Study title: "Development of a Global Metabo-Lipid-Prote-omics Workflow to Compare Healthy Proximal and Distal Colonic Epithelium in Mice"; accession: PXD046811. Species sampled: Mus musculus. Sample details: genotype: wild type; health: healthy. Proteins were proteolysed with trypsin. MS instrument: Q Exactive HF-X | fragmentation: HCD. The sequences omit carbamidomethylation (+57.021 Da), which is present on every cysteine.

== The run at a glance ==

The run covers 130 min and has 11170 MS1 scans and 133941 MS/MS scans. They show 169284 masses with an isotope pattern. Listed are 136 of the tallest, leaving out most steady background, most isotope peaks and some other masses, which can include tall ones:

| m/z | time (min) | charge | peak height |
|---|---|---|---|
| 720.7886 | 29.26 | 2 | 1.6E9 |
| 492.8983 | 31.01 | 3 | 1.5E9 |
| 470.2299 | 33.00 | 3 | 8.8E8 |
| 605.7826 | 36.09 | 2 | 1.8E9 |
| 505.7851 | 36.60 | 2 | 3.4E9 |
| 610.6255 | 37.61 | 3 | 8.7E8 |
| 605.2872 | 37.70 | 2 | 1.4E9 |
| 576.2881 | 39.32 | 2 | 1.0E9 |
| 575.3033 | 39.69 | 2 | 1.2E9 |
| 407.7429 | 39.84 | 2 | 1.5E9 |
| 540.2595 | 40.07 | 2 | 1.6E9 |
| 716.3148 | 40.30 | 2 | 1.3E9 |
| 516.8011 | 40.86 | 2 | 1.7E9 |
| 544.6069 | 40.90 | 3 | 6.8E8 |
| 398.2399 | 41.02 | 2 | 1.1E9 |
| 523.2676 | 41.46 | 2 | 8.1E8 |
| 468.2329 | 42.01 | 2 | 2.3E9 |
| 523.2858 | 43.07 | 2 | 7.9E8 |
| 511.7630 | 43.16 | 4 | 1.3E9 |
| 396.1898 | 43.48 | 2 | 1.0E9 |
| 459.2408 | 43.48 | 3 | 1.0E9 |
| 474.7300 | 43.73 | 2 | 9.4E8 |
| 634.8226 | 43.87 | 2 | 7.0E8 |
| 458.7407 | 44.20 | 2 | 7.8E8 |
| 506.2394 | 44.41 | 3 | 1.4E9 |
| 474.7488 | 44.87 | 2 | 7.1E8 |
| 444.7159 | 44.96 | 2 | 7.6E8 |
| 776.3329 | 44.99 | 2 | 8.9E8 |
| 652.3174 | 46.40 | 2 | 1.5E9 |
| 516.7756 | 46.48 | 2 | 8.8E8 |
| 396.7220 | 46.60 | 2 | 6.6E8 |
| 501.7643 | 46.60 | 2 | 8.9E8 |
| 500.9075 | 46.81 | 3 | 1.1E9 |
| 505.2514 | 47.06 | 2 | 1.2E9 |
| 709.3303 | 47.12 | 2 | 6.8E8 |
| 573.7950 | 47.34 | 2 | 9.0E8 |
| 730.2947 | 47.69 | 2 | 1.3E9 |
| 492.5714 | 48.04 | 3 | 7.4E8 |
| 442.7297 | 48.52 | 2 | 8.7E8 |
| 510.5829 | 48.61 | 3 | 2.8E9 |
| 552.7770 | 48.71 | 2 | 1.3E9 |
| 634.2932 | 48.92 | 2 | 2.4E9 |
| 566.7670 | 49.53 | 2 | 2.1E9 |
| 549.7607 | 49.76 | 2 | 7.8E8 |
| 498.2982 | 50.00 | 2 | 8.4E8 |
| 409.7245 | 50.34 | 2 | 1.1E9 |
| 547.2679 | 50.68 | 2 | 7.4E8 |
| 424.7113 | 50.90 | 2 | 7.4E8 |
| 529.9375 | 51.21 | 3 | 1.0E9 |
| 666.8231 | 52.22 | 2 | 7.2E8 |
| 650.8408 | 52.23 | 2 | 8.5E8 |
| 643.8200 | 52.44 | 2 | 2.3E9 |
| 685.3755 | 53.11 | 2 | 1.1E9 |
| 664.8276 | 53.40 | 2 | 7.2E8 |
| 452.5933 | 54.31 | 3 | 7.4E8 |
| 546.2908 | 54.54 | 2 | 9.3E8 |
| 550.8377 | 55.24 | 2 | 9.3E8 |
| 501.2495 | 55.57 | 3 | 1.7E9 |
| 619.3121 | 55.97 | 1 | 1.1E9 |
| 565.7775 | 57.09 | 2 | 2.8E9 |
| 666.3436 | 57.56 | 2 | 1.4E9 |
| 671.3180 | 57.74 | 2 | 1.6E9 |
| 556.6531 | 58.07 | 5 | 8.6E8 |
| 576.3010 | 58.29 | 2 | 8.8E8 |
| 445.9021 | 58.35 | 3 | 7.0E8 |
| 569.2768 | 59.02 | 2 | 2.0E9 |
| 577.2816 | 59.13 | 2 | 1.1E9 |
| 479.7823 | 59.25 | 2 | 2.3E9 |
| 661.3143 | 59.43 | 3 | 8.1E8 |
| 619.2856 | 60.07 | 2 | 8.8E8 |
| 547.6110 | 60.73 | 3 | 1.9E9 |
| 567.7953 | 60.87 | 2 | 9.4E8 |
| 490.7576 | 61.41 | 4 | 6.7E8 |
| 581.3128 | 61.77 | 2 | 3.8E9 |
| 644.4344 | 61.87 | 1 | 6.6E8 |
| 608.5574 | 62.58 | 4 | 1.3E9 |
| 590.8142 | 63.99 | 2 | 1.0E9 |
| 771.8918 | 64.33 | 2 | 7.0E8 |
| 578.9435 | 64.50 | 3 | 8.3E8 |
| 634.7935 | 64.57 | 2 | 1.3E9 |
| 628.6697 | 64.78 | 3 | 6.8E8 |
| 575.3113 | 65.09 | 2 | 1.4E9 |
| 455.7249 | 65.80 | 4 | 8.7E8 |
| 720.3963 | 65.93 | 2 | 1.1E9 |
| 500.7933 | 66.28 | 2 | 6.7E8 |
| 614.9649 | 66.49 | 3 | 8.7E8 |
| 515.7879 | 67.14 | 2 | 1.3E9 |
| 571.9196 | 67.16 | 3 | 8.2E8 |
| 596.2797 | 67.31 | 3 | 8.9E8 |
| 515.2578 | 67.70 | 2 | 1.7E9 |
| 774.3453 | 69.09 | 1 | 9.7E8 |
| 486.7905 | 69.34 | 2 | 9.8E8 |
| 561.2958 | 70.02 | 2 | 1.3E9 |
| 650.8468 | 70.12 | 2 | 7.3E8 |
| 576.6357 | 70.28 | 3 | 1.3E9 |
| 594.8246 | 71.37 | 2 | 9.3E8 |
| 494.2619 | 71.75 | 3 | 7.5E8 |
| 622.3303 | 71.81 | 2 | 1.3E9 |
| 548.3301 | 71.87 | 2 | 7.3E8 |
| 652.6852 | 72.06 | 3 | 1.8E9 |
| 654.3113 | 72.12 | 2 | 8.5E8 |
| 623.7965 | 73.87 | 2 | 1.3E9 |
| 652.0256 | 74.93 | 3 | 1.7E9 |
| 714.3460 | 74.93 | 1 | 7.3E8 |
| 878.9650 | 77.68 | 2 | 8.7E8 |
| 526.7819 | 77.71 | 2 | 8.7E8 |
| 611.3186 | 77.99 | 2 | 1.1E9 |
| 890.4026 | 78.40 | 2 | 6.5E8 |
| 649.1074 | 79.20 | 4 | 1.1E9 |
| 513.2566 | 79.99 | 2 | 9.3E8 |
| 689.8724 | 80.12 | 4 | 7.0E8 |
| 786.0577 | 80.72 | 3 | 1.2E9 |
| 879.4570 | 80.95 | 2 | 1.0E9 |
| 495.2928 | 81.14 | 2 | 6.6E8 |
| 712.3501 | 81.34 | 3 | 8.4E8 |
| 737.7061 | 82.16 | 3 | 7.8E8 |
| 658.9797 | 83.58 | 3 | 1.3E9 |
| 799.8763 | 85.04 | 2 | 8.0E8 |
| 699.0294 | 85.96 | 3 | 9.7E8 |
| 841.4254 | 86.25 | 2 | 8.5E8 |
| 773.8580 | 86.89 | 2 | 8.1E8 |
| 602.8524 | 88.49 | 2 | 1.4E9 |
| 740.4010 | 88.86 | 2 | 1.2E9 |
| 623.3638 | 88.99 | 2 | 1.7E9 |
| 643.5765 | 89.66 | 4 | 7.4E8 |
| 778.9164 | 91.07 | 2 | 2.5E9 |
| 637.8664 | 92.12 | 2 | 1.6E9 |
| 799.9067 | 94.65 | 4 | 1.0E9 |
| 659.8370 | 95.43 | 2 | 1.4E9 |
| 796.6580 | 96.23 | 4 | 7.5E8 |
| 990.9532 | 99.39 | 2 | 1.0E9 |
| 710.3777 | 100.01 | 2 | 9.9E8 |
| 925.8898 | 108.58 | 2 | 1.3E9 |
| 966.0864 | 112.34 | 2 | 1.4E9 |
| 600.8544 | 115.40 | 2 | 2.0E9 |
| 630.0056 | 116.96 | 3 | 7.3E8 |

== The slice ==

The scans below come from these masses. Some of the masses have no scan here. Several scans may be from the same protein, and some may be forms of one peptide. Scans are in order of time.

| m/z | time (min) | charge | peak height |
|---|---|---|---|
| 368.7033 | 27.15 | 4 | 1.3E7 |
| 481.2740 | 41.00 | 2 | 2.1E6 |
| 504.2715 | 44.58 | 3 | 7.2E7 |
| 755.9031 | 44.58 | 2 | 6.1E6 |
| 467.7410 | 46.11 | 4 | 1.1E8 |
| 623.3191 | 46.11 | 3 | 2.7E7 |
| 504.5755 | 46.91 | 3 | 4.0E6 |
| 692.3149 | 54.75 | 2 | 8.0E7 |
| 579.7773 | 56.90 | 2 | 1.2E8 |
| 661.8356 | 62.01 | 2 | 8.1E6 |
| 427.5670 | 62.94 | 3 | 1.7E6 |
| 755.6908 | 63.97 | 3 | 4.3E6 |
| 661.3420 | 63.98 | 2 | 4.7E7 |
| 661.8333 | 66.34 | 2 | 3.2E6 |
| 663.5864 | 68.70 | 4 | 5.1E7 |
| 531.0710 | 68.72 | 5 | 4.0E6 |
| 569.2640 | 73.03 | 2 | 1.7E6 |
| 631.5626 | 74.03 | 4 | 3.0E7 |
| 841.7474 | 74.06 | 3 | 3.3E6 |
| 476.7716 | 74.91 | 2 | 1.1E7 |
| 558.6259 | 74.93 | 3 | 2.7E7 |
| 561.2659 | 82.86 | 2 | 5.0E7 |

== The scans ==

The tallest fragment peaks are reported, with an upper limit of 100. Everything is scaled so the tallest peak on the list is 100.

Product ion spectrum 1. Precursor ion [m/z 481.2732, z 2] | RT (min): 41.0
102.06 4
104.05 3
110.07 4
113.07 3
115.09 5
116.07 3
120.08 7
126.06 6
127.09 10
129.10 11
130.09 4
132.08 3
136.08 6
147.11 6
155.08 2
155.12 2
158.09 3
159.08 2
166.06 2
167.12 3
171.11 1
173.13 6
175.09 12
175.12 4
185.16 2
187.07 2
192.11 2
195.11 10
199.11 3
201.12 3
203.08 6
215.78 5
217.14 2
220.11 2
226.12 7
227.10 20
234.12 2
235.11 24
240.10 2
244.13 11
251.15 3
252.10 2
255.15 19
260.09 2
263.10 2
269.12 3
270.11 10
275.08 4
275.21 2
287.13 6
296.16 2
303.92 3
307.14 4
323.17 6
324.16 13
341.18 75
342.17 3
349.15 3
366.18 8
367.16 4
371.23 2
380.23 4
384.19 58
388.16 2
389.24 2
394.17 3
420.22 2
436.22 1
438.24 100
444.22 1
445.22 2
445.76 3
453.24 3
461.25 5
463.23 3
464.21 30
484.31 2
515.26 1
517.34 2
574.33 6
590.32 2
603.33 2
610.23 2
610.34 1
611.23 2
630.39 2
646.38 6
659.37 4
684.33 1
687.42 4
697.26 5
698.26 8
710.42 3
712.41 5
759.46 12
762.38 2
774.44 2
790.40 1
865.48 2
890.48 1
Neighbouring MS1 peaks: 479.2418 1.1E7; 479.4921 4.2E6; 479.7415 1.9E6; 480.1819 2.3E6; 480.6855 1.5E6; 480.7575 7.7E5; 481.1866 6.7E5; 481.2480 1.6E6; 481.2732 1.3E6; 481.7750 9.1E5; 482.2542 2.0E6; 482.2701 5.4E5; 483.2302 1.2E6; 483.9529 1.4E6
Ions assigned:
147.11  y(1)
389.24  y(3)
517.34  y(4)
646.38  y(5)
759.46  y(6)
380.23  y(6)++
445.76  y(7)++
203.08  b(2)
129.10  y(1)-H2O
130.09  y(1)-NH3
371.23  y(3)-H2O
175.09  a(2)
102.06  E immonium
104.05  M immonium
Top hit: AMIEKLEK
Assignment confidence: strong
Source protein: Smoothelin (Smtn, Q921U8)
Further peaks fit a co-eluting peptide: NCLISAQR, charge 2, m/z 481.25; its peaks: y(1) 175.12, b(2) 275.08, b(3) 388.16, y(4) 461.25, y(5) 574.33, y(6) 687.42

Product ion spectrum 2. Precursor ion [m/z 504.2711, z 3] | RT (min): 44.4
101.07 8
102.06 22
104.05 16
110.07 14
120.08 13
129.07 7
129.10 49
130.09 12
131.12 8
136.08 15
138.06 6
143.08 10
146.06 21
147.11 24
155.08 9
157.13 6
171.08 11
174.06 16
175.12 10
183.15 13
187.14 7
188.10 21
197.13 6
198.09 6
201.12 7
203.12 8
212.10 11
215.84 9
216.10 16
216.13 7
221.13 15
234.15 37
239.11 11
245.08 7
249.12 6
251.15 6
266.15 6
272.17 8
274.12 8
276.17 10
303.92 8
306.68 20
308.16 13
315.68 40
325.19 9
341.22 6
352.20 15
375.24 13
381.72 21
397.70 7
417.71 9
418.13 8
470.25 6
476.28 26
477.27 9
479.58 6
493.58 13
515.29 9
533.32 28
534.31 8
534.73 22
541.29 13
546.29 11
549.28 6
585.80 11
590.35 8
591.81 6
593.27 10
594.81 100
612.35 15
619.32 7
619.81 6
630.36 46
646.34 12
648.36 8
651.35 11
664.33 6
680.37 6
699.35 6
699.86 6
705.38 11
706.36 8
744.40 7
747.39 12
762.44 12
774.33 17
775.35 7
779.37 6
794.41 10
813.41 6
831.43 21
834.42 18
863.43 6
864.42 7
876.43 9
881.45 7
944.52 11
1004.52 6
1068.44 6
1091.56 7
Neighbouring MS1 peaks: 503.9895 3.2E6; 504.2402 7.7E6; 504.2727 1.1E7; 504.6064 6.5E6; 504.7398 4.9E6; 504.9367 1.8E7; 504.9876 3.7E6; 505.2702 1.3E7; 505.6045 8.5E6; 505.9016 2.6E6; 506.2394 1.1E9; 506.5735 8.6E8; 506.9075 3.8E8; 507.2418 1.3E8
Ions assigned:
175.12  y(1)
276.17  y(2)
476.28  y(4)
630.36  y(6)
315.68  y(6)++
744.40  y(7)
831.43  y(8)
944.52  y(9)
541.29  y(10)++
591.81  y(11)++
648.36  y(12)++
216.10  b(2)
680.37  b(6)
881.45  b(8)
612.35  y(6)-H2O
306.68  y(6)-H2O++
198.09  b(2)-H2O
549.28  b(5)-H2O
864.42  b(8)-NH3
188.10  a(2)
352.20  internal ITH
110.07  H immonium
Top hit: NTITHISNPGTVTR
Assignment confidence: very strong
Source protein: Smoothelin (Smtn, Q921U8)

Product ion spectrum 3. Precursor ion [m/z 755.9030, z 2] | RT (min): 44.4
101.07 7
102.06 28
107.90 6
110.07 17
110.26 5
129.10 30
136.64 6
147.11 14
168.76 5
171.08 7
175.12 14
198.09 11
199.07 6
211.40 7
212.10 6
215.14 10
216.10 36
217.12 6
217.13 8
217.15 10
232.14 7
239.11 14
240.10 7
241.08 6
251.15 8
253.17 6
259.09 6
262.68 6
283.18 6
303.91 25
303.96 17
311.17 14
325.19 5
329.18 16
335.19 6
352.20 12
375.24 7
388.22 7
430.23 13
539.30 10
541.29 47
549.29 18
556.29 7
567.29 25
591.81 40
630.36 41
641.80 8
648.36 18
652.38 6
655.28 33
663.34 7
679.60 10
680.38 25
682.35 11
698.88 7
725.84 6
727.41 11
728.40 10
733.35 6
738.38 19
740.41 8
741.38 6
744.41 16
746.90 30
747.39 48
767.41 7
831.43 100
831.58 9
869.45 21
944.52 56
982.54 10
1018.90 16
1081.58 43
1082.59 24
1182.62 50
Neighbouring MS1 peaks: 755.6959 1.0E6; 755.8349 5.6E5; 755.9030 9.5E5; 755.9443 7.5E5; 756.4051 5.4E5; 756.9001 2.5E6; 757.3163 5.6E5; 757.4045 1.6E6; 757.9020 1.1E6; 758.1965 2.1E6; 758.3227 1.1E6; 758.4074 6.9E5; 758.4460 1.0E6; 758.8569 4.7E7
The same neutral mass as scan 2, at another charge and at about the same time. Recurring here: that scan's y(1), y(6), y(7), y(8), y(9), y(10)++, y(11)++ and y(12)++.
Ions assigned:
175.12  y(1)
375.24  y(3)
630.36  y(6)
744.41  y(7)
831.43  y(8)
944.52  y(9)
1081.58  y(10)
541.29  y(10)++
1182.62  y(11)
591.81  y(11)++
648.36  y(12)++
698.88  y(13)++
216.10  b(2)
329.18  b(3)
430.23  b(4)
567.29  b(5)
680.38  b(6)
767.41  b(7)
198.09  b(2)-H2O
199.07  b(2)-NH3
311.17  b(3)-H2O
549.29  b(5)-H2O
663.34  b(6)-NH3
539.30  a(5)
652.38  a(6)
746.90  parent-H2O++
747.39  parent-NH3++
212.10  internal NP
215.14  internal TI
239.11  internal TH
251.15  internal HI
352.20  internal ITH
110.07  H immonium
Top hit: NTITHISNPGTVTR
Assignment confidence: very strong
Source protein: Smoothelin (Smtn, Q921U8)

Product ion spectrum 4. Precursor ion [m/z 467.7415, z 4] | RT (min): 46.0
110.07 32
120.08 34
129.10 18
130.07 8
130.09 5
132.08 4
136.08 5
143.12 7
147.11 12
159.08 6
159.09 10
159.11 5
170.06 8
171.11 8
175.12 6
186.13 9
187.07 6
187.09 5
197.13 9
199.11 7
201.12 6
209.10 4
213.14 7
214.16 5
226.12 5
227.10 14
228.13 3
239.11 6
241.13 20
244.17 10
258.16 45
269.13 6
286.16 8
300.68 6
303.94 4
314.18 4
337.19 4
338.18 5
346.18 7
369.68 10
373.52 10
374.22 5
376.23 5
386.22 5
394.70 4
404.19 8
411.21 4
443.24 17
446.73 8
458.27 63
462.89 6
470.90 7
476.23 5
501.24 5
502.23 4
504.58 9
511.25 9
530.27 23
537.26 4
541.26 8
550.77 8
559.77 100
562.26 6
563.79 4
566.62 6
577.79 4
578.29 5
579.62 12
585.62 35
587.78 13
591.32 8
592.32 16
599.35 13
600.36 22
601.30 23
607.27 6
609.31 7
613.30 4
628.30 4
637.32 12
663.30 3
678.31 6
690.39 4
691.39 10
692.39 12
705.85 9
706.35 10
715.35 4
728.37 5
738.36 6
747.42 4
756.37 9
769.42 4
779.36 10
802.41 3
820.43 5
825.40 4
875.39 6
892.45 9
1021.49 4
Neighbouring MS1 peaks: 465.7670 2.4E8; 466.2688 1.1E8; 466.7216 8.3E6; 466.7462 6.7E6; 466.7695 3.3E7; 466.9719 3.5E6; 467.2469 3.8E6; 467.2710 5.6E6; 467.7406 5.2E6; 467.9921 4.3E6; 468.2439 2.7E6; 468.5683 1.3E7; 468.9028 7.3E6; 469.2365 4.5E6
Ions assigned:
175.12  y(1)
346.18  y(3)
443.24  y(4)
530.27  y(5)
738.36  y(7)
369.68  y(7)++
825.40  y(8)
537.26  y(10)++
587.78  y(11)++
637.32  y(12)++
705.85  y(13)++
470.90  y(13)+++
756.37  y(14)++
504.58  y(14)+++
566.62  y(16)+++
585.62  y(17)+++
171.11  b(2)
458.27  b(5)
143.12  a(2)
338.18  internal VTH
110.07  H immonium
120.08  F immonium
706.35  y(13)++ 13C
Top hit: LGSVTHVTTFSHASPGNR
Assignment confidence: very strong
Source protein: Smoothelin (Smtn, Q921U8)
Further peaks fit a co-eluting peptide: WVPEITHHCPK, charge 3, m/z 468.57; its peaks: y(1) 147.11, y(2) 244.17, b(2) 286.16, y(4) 541.26, y(5) 678.31, y(6) 779.36, y(7) 892.45, y(8) 1021.49

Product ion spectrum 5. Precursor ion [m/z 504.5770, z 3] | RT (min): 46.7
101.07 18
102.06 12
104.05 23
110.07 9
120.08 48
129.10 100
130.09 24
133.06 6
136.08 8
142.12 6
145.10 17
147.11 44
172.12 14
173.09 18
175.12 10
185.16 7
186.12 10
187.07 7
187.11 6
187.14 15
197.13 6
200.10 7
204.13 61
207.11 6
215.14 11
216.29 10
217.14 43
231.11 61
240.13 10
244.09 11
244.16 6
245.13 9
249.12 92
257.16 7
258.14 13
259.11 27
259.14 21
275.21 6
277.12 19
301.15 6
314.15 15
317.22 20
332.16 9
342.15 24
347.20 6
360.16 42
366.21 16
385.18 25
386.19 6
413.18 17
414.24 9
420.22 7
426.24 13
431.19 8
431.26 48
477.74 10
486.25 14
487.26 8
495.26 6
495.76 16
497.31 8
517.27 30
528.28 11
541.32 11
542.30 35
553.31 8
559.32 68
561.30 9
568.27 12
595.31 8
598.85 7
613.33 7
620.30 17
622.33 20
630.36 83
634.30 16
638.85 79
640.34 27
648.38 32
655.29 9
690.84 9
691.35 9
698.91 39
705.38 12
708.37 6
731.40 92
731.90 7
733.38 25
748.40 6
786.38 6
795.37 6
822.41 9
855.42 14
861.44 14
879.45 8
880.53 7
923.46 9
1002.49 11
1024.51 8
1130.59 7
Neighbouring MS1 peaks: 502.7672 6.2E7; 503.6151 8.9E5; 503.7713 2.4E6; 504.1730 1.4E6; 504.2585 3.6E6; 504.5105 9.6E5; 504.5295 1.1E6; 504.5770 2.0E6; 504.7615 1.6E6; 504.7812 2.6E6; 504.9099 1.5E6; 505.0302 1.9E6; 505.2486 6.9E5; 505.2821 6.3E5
Ions assigned:
147.11  y(1)
561.30  y(4)
708.37  y(5)
822.41  y(6)
923.46  y(7)
1024.51  y(8)
634.30  y(10)++
690.84  y(11)++
245.13  b(2)
360.16  b(3)
129.10  y(1)-H2O
130.09  y(1)-NH3
414.24  y(3)-H2O
691.35  y(5)-NH3
568.27  y(9)-NH3++
342.15  b(3)-H2O
217.14  a(2)
332.16  a(3)
101.07  Q immonium
102.06  E immonium
104.05  M immonium
120.08  F immonium
Top hit: MLDQTTNFEERK
Assignment confidence: very strong
Source protein: Smoothelin (Smtn, Q921U8)

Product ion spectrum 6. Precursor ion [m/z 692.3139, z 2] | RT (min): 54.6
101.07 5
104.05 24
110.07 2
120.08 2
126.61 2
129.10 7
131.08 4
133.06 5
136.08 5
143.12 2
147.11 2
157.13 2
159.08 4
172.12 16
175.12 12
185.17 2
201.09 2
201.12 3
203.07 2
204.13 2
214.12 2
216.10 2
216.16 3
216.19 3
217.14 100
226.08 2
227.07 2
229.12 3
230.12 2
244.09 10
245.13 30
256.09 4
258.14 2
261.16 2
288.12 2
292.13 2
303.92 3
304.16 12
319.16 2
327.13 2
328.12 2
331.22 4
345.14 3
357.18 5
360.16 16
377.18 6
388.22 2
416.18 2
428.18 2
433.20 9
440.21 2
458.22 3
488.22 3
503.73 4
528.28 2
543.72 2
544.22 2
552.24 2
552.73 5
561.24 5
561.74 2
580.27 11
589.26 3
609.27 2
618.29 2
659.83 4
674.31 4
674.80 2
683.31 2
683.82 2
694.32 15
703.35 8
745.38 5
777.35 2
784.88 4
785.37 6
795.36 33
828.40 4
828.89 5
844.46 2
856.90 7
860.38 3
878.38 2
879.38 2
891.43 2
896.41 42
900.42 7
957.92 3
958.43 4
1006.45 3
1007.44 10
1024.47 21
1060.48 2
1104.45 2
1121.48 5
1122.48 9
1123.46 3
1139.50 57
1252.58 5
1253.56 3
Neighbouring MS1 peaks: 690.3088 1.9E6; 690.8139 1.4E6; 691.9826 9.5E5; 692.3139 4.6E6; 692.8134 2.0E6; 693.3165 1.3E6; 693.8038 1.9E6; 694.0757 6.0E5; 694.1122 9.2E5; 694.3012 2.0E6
Compared with scan 5, the neutral mass is about 128.10 Da lighter. Recurring here: scan 5's b(2) and b(3). Shifted by that mass: scan 5's y(4) to 433.20 (y(3) here), y(5) to 580.27 (y(4) here), y(6) to 694.32 (y(5) here), y(7) to 795.36 (y(6) here), y(8) to 896.41 (y(7) here).
Ions assigned:
175.12  y(1)
304.16  y(2)
433.20  y(3)
580.27  y(4)
694.32  y(5)
795.36  y(6)
896.41  y(7)
1024.47  y(8)
1139.50  y(9)
1252.58  y(10)
245.13  b(2)
360.16  b(3)
488.22  b(4)
589.26  b(5)
416.18  y(3)-NH3
777.35  y(6)-H2O
879.38  y(7)-NH3
1007.44  y(8)-NH3
503.73  y(8)-H2O++
1121.48  y(9)-H2O
1122.48  y(9)-NH3
561.24  y(9)-H2O++
561.74  y(9)-NH3++
618.29  y(10)-NH3++
217.14  a(2)
683.31  parent-H2O++
201.12  internal LD-CO
216.10  internal TN
229.12  internal LD
230.12  internal QT
244.09  internal DQ
327.13  internal DQT-H2O
345.14  internal DQT
357.18  internal LDQ
458.22  internal LDQT
101.07  Q immonium
104.05  M immonium
120.08  F immonium
Top hit: MLDQTTNFEER
Assignment confidence: very strong
Source protein: Smoothelin (Smtn, Q921U8)

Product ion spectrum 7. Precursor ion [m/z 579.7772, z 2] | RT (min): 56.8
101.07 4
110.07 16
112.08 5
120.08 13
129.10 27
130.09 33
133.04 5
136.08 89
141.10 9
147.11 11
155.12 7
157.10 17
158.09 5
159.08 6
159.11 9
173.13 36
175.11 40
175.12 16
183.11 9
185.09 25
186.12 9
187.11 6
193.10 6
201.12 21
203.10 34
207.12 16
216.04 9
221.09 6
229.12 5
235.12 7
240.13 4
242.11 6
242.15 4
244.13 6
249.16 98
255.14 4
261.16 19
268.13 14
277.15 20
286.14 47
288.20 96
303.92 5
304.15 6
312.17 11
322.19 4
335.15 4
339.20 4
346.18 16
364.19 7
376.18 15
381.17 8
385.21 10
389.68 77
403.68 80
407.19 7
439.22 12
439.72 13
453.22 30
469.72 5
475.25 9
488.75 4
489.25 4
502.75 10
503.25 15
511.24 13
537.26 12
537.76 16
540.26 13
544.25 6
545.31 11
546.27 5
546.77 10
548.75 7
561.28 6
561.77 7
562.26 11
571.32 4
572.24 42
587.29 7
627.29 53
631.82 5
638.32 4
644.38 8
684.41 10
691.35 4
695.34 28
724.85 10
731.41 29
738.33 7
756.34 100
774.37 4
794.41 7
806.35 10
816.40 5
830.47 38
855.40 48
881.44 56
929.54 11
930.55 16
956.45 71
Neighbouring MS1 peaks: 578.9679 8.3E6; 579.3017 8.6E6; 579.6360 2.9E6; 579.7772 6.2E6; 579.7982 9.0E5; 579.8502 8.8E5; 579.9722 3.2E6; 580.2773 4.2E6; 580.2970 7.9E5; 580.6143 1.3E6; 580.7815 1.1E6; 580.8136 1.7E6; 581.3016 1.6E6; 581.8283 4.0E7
Ions assigned:
175.12  y(1)
540.26  y(4)
627.29  y(5)
756.34  y(6)
855.40  y(7)
956.45  y(8)
203.10  b(2)
304.15  b(3)
158.09  y(1)-NH3
738.33  y(6)-H2O
469.72  y(8)-H2O++
185.09  b(2)-H2O
286.14  b(3)-H2O
385.21  b(4)-H2O
175.11  a(2)
120.08  F immonium
Top hit: TTTVESSFMR
Assignment confidence: very strong
Source protein: Smoothelin (Smtn, Q921U8)

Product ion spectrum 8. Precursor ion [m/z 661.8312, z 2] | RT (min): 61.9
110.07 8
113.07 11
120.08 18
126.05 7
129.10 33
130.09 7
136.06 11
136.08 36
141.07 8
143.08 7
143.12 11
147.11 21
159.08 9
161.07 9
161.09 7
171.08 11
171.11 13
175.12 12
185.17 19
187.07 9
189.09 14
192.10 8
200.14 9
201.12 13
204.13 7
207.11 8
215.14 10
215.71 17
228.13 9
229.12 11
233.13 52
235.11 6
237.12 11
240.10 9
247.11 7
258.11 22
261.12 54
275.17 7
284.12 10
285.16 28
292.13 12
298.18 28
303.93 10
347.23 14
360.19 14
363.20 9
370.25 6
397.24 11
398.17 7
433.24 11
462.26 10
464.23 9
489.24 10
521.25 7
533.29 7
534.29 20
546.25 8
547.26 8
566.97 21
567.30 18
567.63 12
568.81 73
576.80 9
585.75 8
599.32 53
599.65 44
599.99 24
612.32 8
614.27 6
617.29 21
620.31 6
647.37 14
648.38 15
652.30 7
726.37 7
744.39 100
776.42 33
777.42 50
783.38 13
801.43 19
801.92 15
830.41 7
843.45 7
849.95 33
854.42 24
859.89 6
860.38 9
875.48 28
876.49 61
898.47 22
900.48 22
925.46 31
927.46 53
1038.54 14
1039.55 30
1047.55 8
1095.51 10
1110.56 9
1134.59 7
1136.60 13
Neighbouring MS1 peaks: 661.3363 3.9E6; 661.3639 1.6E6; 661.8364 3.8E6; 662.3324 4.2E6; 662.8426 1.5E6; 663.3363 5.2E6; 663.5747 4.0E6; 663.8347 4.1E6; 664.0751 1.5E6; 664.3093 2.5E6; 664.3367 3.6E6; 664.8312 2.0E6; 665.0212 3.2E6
Ions assigned:
147.11  y(1)
347.23  y(3)
462.26  y(4)
533.29  y(5)
744.39  y(7)
843.45  y(8)
900.48  y(9)
1047.55  y(10)
1134.59  y(11)
189.09  b(2)
129.10  y(1)-H2O
130.09  y(1)-NH3
726.37  y(7)-H2O
171.08  b(2)-H2O
258.11  b(3)-H2O
161.09  a(2)
120.08  F immonium
Top hit: STSFGVPNAN[Deamidated]SIK
Assignment confidence: very strong
Source protein: Smoothelin (Smtn, Q921U8)

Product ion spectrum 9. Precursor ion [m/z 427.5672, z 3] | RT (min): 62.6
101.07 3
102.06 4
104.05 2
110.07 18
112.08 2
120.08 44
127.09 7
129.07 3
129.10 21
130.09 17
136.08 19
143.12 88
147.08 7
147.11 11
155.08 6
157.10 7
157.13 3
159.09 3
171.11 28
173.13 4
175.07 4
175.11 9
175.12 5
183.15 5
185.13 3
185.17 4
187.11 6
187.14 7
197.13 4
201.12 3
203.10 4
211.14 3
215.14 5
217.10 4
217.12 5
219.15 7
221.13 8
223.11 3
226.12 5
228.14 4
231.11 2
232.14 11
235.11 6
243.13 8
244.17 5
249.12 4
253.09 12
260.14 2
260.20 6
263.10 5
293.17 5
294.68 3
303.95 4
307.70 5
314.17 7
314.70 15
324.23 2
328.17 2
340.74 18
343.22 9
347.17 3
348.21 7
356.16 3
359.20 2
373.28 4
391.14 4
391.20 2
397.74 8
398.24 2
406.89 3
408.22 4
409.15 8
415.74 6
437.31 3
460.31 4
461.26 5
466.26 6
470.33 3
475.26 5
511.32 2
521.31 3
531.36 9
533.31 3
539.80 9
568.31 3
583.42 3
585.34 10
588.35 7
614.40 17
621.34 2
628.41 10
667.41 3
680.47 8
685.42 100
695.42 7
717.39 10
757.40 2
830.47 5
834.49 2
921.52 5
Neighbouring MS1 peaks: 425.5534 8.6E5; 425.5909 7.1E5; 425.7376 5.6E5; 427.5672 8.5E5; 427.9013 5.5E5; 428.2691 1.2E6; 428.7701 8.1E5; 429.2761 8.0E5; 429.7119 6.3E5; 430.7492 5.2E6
Ions assigned:
175.12  y(1)
232.14  y(2)
347.17  y(3)
475.26  y(4)
588.35  y(5)
294.68  y(5)++
717.39  y(6)
359.20  y(6)++
830.47  y(7)
415.74  y(7)++
466.26  y(8)++
539.80  y(9)++
203.10  b(2)
175.11  a(2)
102.06  E immonium
120.08  F immonium
Top hit: TTFTIEIKDGR
Assignment confidence: very strong
Source protein: Smoothelin (Smtn, Q921U8)

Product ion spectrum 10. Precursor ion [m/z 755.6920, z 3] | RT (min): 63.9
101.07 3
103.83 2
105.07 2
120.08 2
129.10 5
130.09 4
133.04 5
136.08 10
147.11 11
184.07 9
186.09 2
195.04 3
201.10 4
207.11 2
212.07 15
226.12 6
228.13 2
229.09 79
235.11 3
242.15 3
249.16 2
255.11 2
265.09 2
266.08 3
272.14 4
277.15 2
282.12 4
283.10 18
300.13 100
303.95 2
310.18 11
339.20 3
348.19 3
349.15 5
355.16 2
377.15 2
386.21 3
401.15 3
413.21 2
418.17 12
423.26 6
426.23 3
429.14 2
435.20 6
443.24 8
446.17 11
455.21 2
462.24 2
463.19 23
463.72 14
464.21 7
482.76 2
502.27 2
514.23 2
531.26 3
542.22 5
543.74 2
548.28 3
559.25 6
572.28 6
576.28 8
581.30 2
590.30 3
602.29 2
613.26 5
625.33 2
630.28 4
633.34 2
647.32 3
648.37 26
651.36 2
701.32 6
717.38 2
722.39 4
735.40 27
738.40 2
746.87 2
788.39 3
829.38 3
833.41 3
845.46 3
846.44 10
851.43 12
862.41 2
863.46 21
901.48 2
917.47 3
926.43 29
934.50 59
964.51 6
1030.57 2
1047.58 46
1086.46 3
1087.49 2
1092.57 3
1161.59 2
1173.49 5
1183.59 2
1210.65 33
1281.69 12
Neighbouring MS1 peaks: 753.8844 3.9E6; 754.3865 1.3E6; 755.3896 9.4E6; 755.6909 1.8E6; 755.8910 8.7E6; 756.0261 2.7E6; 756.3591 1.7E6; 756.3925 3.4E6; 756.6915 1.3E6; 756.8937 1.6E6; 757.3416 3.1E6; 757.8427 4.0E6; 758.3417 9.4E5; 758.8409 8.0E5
Ions assigned:
386.21  y(4)
443.24  y(5)
572.28  y(6)
701.32  y(7)
829.38  y(8)
926.43  y(9)
463.72  y(9)++
1086.46  y(10)
543.74  y(10)++
1173.49  y(11)
226.12  b(4)++
722.39  b(7)
851.43  b(8)
964.51  b(9)
482.76  b(9)++
1092.57  b(10)
590.30  b(11)++
272.14  y(3)-NH3
455.21  y(9)-NH3++
633.34  b(6)-H2O
833.41  b(8)-H2O
1161.59  b(11)-H2O
581.30  b(11)-H2O++
101.07  Q immonium
133.04  C(cam) immonium
Top hit: ELAHSLAELQSCPQEEGPGGR
Assignment confidence: very strong
Source protein: Smoothelin (Smtn, Q921U8)
Further peaks fit a co-eluting peptide: NNAYLAQSPQLYK, charge 2, m/z 755.39; its peaks: y(1) 147.11, b(2) 229.09, b(3) 300.13, y(2) 310.18, y(3) 423.26, b(4) 463.19, b(5) 576.28, b(6) 647.32, y(5) 648.37, y(6) 735.40, b(8) 862.41, y(7) 863.46, y(8) 934.50, y(9) 1047.58, y(10) 1210.65, y(11) 1281.69

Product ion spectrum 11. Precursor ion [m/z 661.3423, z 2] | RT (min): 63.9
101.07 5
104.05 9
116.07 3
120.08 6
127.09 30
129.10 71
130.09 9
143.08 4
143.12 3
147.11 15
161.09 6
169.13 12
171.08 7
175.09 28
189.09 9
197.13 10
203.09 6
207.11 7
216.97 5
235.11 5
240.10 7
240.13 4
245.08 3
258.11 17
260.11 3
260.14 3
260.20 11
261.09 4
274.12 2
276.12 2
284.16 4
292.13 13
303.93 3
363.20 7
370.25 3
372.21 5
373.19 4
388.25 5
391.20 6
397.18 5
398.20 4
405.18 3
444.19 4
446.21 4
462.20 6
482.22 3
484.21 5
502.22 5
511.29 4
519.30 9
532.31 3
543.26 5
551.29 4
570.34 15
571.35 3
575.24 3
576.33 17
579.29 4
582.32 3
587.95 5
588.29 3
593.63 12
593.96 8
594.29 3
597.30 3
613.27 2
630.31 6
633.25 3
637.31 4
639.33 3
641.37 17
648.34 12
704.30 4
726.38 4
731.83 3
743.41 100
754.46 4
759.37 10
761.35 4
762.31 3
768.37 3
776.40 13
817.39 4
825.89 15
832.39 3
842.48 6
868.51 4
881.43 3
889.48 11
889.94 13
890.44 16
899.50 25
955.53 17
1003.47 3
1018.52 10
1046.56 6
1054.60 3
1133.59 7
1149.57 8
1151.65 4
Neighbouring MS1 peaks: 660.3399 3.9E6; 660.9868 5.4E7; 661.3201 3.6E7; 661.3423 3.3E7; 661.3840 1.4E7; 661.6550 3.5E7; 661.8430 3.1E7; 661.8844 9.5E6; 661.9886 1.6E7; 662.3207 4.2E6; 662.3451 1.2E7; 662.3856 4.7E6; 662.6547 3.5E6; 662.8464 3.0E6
Compared with scan 8, this peptide measures about 0.98 Da lighter. The peaks in common include that scan's b(2) and y(1). Moved by the same mass: scan 8's y(5) to 532.31, y(7) to 743.41, y(8) to 842.48, y(9) to 899.50, y(10) to 1046.56.
Ions assigned:
147.11  y(1)
260.20  y(2)
532.31  y(5)
743.41  y(7)
372.21  y(7)++
842.48  y(8)
899.50  y(9)
1046.56  y(10)
1133.59  y(11)
189.09  b(2)
276.12  b(3)
129.10  y(1)-H2O
130.09  y(1)-NH3
726.38  y(7)-NH3
363.20  y(7)-H2O++
171.08  b(2)-H2O
258.11  b(3)-H2O
405.18  b(4)-H2O
462.20  b(5)-H2O
161.09  a(2)
274.12  internal SFG-H2O
292.13  internal SFG
391.20  internal SFGV
397.18  internal PNAN
484.21  internal PNANS
597.30  internal PNANSI
120.08  F immonium
Top hit: STSFGVPNANSIK
Assignment confidence: very strong
Source protein: Smoothelin (Smtn, Q921U8)
Further peaks fit a co-eluting peptide: AMKDEEKMELQEMQLK, charge 3, m/z 660.99; its peaks: b(2) 203.09, y(3) 388.25, b(4) 446.21, y(4) 519.30, y(5) 648.34, y(6) 776.40, b(7) 832.39, y(7) 889.48, y(8) 1018.52, y(9) 1149.57

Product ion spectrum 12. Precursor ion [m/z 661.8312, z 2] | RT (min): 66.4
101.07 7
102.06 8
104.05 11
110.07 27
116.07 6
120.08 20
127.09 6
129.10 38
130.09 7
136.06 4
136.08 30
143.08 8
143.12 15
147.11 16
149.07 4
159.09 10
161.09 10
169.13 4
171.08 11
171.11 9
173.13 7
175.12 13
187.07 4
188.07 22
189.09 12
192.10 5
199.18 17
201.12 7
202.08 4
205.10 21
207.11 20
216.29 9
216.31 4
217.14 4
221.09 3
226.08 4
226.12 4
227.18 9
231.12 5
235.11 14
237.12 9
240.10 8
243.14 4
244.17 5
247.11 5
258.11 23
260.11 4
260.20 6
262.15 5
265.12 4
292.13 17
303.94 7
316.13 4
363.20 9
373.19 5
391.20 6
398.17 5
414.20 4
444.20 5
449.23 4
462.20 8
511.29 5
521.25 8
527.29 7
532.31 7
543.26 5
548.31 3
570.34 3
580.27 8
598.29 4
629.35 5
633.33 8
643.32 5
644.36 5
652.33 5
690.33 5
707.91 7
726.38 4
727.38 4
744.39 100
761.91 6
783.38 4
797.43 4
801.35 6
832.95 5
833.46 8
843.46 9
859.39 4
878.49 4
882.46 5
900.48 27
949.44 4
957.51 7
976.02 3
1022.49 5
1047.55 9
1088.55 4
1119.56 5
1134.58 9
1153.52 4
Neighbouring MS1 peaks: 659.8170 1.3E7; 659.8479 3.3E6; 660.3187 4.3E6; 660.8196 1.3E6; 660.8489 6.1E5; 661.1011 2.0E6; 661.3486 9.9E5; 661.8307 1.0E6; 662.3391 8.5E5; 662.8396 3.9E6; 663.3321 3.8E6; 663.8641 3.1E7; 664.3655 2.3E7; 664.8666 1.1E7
The same precursor as scan 8, but 5 min later. A modification may sit on another residue here, which would move the fragments between the two sites. The peaks in common include scan 8's b(2), y(1), y(7), y(8), y(9), y(10) and y(11).
Ions assigned:
147.11  y(1)
260.20  y(2)
532.31  y(5)
744.39  y(7)
843.46  y(8)
900.48  y(9)
1047.55  y(10)
1134.58  y(11)
189.09  b(2)
129.10  y(1)-H2O
130.09  y(1)-NH3
726.38  y(7)-H2O
882.46  y(9)-H2O
171.08  b(2)-H2O
258.11  b(3)-H2O
462.20  b(5)-H2O
161.09  a(2)
292.13  internal SFG
391.20  internal SFGV
398.17  internal PN[Deamidated]AN
120.08  F immonium
Top hit: STSFGVPN[Deamidated]ANSIK
Assignment confidence: strong
Source protein: Smoothelin (Smtn, Q921U8)

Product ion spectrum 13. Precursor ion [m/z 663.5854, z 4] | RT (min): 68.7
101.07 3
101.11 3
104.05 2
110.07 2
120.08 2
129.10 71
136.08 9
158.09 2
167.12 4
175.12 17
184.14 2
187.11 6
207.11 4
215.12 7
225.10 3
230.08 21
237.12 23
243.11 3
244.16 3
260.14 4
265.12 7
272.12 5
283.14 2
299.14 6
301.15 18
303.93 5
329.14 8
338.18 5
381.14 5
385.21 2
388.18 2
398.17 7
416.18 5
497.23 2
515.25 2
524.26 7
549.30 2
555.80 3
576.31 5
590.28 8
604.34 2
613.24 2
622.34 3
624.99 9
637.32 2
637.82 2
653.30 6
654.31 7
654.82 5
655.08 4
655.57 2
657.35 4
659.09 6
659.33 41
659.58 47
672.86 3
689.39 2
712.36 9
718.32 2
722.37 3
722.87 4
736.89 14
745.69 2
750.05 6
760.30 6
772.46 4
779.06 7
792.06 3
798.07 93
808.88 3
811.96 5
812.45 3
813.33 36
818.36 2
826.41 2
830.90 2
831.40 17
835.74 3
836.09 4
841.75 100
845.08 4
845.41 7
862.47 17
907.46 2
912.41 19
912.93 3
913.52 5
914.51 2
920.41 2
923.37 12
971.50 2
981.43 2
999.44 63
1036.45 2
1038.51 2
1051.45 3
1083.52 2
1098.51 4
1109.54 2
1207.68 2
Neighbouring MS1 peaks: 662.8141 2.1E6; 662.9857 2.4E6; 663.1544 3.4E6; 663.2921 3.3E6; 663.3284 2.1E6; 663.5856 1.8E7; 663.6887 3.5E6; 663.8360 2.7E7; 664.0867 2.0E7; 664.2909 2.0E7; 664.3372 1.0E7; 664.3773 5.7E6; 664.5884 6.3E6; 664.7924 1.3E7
Ions assigned:
175.12  y(1)
622.34  y(12)++
672.86  y(13)++
736.89  y(14)++
624.99  y(17)+++
712.36  y(19)+++
750.05  y(20)+++
779.06  y(21)+++
798.07  y(22)+++
841.75  y(23)+++
260.14  b(2)
590.28  b(10)++
654.31  b(11)++
745.69  b(21)+++
826.41  b(23)+++
158.09  y(1)-NH3
243.11  b(2)-NH3
1038.51  b(19)-NH3++
1109.54  b(21)-NH3++
101.11  a(1)
659.09  parent-H2O++++
659.33  parent-NH3++++
385.21  internal AALE
101.07  Q immonium
104.05  M immonium
120.08  F immonium
659.58  parent-NH3++++ 13C
Top hit: KMGSIFDREDQTSSRPGSLAALER
Assignment confidence: very strong
Source protein: Smoothelin (Smtn, Q921U8)
Further peaks fit a co-eluting peptide: GGDVSVCEWYR, charge 2, m/z 664.29; its peaks: b(3) 230.08, b(4) 329.14, y(2) 338.18, b(5) 416.18, b(6) 515.25, y(3) 524.26, y(4) 653.30, y(5) 813.33, y(6) 912.41, y(7) 999.44, y(8) 1098.51

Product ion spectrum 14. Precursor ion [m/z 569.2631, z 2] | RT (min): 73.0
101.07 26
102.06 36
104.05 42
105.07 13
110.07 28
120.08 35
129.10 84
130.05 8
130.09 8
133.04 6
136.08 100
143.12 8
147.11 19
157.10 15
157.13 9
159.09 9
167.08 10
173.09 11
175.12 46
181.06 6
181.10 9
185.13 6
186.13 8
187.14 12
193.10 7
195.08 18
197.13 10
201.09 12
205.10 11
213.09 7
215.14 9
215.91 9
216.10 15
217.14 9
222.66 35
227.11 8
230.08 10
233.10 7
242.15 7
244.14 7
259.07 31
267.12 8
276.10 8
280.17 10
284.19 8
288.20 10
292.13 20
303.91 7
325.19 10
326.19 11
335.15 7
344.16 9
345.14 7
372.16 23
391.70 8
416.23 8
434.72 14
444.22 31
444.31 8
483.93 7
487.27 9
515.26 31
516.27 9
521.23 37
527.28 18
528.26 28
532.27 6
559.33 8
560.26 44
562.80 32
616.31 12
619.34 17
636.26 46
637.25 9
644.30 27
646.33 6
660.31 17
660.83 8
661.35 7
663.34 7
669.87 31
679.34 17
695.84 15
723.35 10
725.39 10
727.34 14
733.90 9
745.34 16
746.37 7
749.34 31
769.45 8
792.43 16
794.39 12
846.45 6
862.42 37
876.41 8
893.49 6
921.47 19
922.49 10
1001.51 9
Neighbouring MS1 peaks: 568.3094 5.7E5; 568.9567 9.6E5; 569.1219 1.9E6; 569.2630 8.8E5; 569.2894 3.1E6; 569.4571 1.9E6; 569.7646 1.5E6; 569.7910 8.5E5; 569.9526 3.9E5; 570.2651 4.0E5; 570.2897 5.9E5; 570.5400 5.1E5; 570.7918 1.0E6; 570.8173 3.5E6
Ions assigned:
175.12  y(1)
335.15  y(2)
521.23  y(3)
636.26  y(4)
749.34  y(5)
862.42  y(6)
276.10  b(2)
259.07  b(2)-NH3
325.19  b(3)-CH4SO
372.16  b(3)-NH3
101.07  a(1)
560.26  parent-H2O++
104.05  M immonium
133.04  C(cam) immonium
159.09  W immonium
Top hit: QM[Oxidation]LLDWCR
Assignment confidence: very strong
Source protein: Smoothelin (Smtn, Q921U8)

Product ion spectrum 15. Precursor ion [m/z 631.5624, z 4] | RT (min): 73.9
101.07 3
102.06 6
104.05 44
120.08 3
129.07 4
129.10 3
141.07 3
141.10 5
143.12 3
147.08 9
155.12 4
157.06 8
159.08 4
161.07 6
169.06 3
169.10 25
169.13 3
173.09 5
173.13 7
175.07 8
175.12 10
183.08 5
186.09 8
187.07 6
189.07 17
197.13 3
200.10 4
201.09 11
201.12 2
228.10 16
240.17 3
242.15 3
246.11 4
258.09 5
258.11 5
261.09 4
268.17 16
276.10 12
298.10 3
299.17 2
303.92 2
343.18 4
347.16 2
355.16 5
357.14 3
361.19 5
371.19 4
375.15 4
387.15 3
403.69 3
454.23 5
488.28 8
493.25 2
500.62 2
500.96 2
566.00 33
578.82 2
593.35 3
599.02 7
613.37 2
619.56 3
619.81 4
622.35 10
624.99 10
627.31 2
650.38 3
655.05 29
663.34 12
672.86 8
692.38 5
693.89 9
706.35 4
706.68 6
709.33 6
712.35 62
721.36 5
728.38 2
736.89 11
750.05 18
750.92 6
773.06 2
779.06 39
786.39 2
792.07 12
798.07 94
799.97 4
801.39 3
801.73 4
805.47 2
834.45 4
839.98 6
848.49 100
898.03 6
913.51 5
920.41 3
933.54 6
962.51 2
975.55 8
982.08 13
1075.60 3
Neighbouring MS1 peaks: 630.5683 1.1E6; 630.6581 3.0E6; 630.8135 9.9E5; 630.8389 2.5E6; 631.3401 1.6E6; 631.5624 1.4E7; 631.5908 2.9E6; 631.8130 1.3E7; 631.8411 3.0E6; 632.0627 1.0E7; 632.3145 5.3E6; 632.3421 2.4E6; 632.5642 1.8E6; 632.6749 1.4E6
Relative to scan 13, the neutral mass is about 128.09 Da lighter. Recurring here: scan 13's y(12)++, y(13)++, y(14)++, y(17)+++, y(19)+++, y(20)+++, y(21)+++ and y(22)+++.
Ions assigned:
175.12  y(1)
488.28  y(4)
913.51  y(9)
578.82  y(11)++
622.35  y(12)++
672.86  y(13)++
736.89  y(14)++
624.99  y(17)+++
663.34  y(18)+++
712.35  y(19)+++
750.05  y(20)+++
779.06  y(21)+++
798.07  y(22)+++
189.07  b(2)
276.10  b(3)
728.38  y(14)-NH3++
258.09  b(3)-H2O
161.07  a(2)
627.31  parent-NH3++++
147.08  internal SS-CO
157.06  internal SS-H2O
175.07  internal SS
101.07  Q immonium
102.06  E immonium
104.05  M immonium
120.08  F immonium
Top hit: MGSIFDREDQTSSRPGSLAALER
Assignment confidence: very strong
Source protein: Smoothelin (Smtn, Q921U8)

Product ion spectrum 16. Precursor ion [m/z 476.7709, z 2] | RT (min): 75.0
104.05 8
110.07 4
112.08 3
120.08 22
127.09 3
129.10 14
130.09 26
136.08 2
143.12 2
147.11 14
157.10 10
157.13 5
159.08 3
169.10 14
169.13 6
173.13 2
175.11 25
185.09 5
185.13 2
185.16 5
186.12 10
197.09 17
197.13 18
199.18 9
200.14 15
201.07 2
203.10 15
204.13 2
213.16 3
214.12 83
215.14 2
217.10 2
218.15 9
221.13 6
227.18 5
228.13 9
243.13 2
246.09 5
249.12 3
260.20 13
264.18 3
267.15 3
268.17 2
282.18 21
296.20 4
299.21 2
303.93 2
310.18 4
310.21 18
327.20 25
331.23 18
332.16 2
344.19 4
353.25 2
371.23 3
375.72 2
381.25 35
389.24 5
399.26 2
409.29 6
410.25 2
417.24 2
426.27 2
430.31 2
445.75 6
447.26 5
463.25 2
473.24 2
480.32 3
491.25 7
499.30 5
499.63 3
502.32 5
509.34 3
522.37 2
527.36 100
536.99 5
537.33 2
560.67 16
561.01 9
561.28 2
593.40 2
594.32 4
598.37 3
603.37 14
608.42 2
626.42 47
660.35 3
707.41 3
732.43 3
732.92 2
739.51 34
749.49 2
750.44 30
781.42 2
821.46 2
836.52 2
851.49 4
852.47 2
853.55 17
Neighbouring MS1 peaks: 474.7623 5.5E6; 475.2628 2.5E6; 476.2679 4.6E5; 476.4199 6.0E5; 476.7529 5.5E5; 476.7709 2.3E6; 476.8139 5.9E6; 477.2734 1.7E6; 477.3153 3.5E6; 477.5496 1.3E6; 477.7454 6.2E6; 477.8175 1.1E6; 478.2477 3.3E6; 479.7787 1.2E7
Against scan 9, the neutral mass is about 328.15 Da lighter. The peaks in common include that scan's b(2). Shifted by that mass, divided by the ion's charge: that scan's y(4) to 147.11 (y(1) here), y(5) to 260.20 (y(2) here), y(6) to 389.24 (y(3) here), y(7) to 502.32 (y(4) here), y(9)++ to 375.72 (y(6)++ here).
Ions assigned:
147.11  y(1)
260.20  y(2)
389.24  y(3)
502.32  y(4)
603.37  y(5)
750.44  y(6)
375.72  y(6)++
851.49  y(7)
203.10  b(2)
129.10  y(1)-H2O
130.09  y(1)-NH3
371.23  y(3)-H2O
732.43  y(6)-H2O
417.24  y(7)-H2O++
185.09  b(2)-H2O
332.16  b(3)-H2O
175.11  a(2)
463.25  internal TFTI
491.25  internal FTIE
120.08  F immonium
Top hit: TTFTIEIK
Assignment confidence: very strong
Source protein: Smoothelin (Smtn, Q921U8)
Further peaks fit a co-eluting peptide: VNIVPVIAK, charge 2, m/z 476.81; its peaks: b(2) 214.12, y(2) 218.15, b(3) 327.20, y(3) 331.23, b(4) 426.27, y(4) 430.31, y(5) 527.36, y(6) 626.42, y(7) 739.51, y(8) 853.55

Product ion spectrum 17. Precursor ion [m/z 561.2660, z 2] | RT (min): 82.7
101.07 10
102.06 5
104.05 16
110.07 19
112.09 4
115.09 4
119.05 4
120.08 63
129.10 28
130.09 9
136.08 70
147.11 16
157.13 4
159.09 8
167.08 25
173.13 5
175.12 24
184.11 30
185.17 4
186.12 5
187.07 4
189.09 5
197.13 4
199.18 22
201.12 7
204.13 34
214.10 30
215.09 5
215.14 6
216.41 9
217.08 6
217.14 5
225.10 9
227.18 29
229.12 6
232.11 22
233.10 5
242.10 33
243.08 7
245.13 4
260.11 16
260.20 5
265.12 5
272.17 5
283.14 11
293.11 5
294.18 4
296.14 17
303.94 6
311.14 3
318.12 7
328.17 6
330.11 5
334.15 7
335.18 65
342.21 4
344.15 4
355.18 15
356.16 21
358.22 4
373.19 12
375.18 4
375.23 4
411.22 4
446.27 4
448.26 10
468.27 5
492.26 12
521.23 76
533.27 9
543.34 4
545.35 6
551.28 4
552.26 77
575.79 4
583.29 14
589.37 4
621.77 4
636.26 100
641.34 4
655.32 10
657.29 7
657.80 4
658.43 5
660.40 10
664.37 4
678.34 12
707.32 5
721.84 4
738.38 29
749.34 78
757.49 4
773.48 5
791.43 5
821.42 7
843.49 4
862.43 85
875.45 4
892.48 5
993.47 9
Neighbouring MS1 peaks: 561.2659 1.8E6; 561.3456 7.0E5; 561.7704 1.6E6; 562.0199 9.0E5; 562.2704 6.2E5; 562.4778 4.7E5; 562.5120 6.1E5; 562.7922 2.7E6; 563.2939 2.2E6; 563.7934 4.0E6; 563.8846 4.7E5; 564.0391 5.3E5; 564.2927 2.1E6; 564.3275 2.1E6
Compared with scan 14, this peptide measures about 15.99 Da lighter. Shared peaks include that scan's y(1), y(3), y(4), y(5) and y(6). Shifted by that mass: that scan's b(2) to 260.11.
Ions assigned:
175.12  y(1)
521.23  y(3)
636.26  y(4)
749.34  y(5)
375.18  y(5)++
862.43  y(6)
993.47  y(7)
260.11  b(2)
373.19  b(3)
318.12  y(2)-NH3
242.10  b(2)-H2O
243.08  b(2)-NH3
355.18  b(3)-H2O
356.16  b(3)-NH3
468.27  b(4)-H2O
583.29  b(5)-H2O
101.07  a(1)
232.11  a(2)
552.26  parent-H2O++
199.18  internal LL-CO
201.12  internal LD-CO
217.14  internal ML-CO
227.18  internal LL
229.12  internal LD
245.13  internal ML
342.21  internal LLD
358.22  internal MLL
104.05  M immonium
112.09  R-NH3 immonium
159.09  W immonium
Top hit: QMLLDWCR
Assignment confidence: very strong
Source protein: Smoothelin (Smtn, Q921U8)

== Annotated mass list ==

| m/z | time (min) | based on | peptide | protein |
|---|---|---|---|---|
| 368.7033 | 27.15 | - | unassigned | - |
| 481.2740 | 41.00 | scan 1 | AMIEKLEK | Smtn |
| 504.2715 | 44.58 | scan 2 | NTITHISNPGTVTR | Smtn |
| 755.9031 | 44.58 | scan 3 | NTITHISNPGTVTR | Smtn |
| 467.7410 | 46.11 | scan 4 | LGSVTHVTTFSHASPGNR | Smtn |
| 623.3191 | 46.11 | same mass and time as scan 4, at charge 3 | LGSVTHVTTFSHASPGNR | Smtn |
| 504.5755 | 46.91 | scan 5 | MLDQTTNFEERK | Smtn |
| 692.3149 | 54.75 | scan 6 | MLDQTTNFEER | Smtn |
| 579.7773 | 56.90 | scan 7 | TTTVESSFMR | Smtn |
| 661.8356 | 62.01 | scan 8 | STSFGVPNAN[Deamidated]SIK | Smtn |
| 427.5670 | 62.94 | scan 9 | TTFTIEIKDGR | Smtn |
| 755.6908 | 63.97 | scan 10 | ELAHSLAELQSCPQEEGPGGR | Smtn |
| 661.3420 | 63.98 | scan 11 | STSFGVPNANSIK | Smtn |
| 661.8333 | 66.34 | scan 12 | STSFGVPN[Deamidated]ANSIK | Smtn |
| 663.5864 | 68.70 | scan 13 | KMGSIFDREDQTSSRPGSLAALER | Smtn |
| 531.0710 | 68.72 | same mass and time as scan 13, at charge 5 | KMGSIFDREDQTSSRPGSLAALER | Smtn |
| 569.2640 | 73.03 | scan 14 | QM[Oxidation]LLDWCR | Smtn |
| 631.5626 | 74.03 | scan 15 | MGSIFDREDQTSSRPGSLAALER | Smtn |
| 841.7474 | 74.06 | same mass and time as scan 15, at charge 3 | MGSIFDREDQTSSRPGSLAALER | Smtn |
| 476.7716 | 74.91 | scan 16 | TTFTIEIK | Smtn |
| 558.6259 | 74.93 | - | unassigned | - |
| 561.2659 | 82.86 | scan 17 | QMLLDWCR | Smtn |

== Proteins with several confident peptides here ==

- Scans 1, 2, 3, 4, 5, 6, 7, 8, 9, 10, 11, 12, 13, 14, 15, 16 and 17: 13 peptides of Smoothelin (Smtn, Q921U8). These scans cover residues 397-417, 457-467, 505-536, 593-604, 682-691, 723-746, 772-779 and 796-816 of its 923 residues.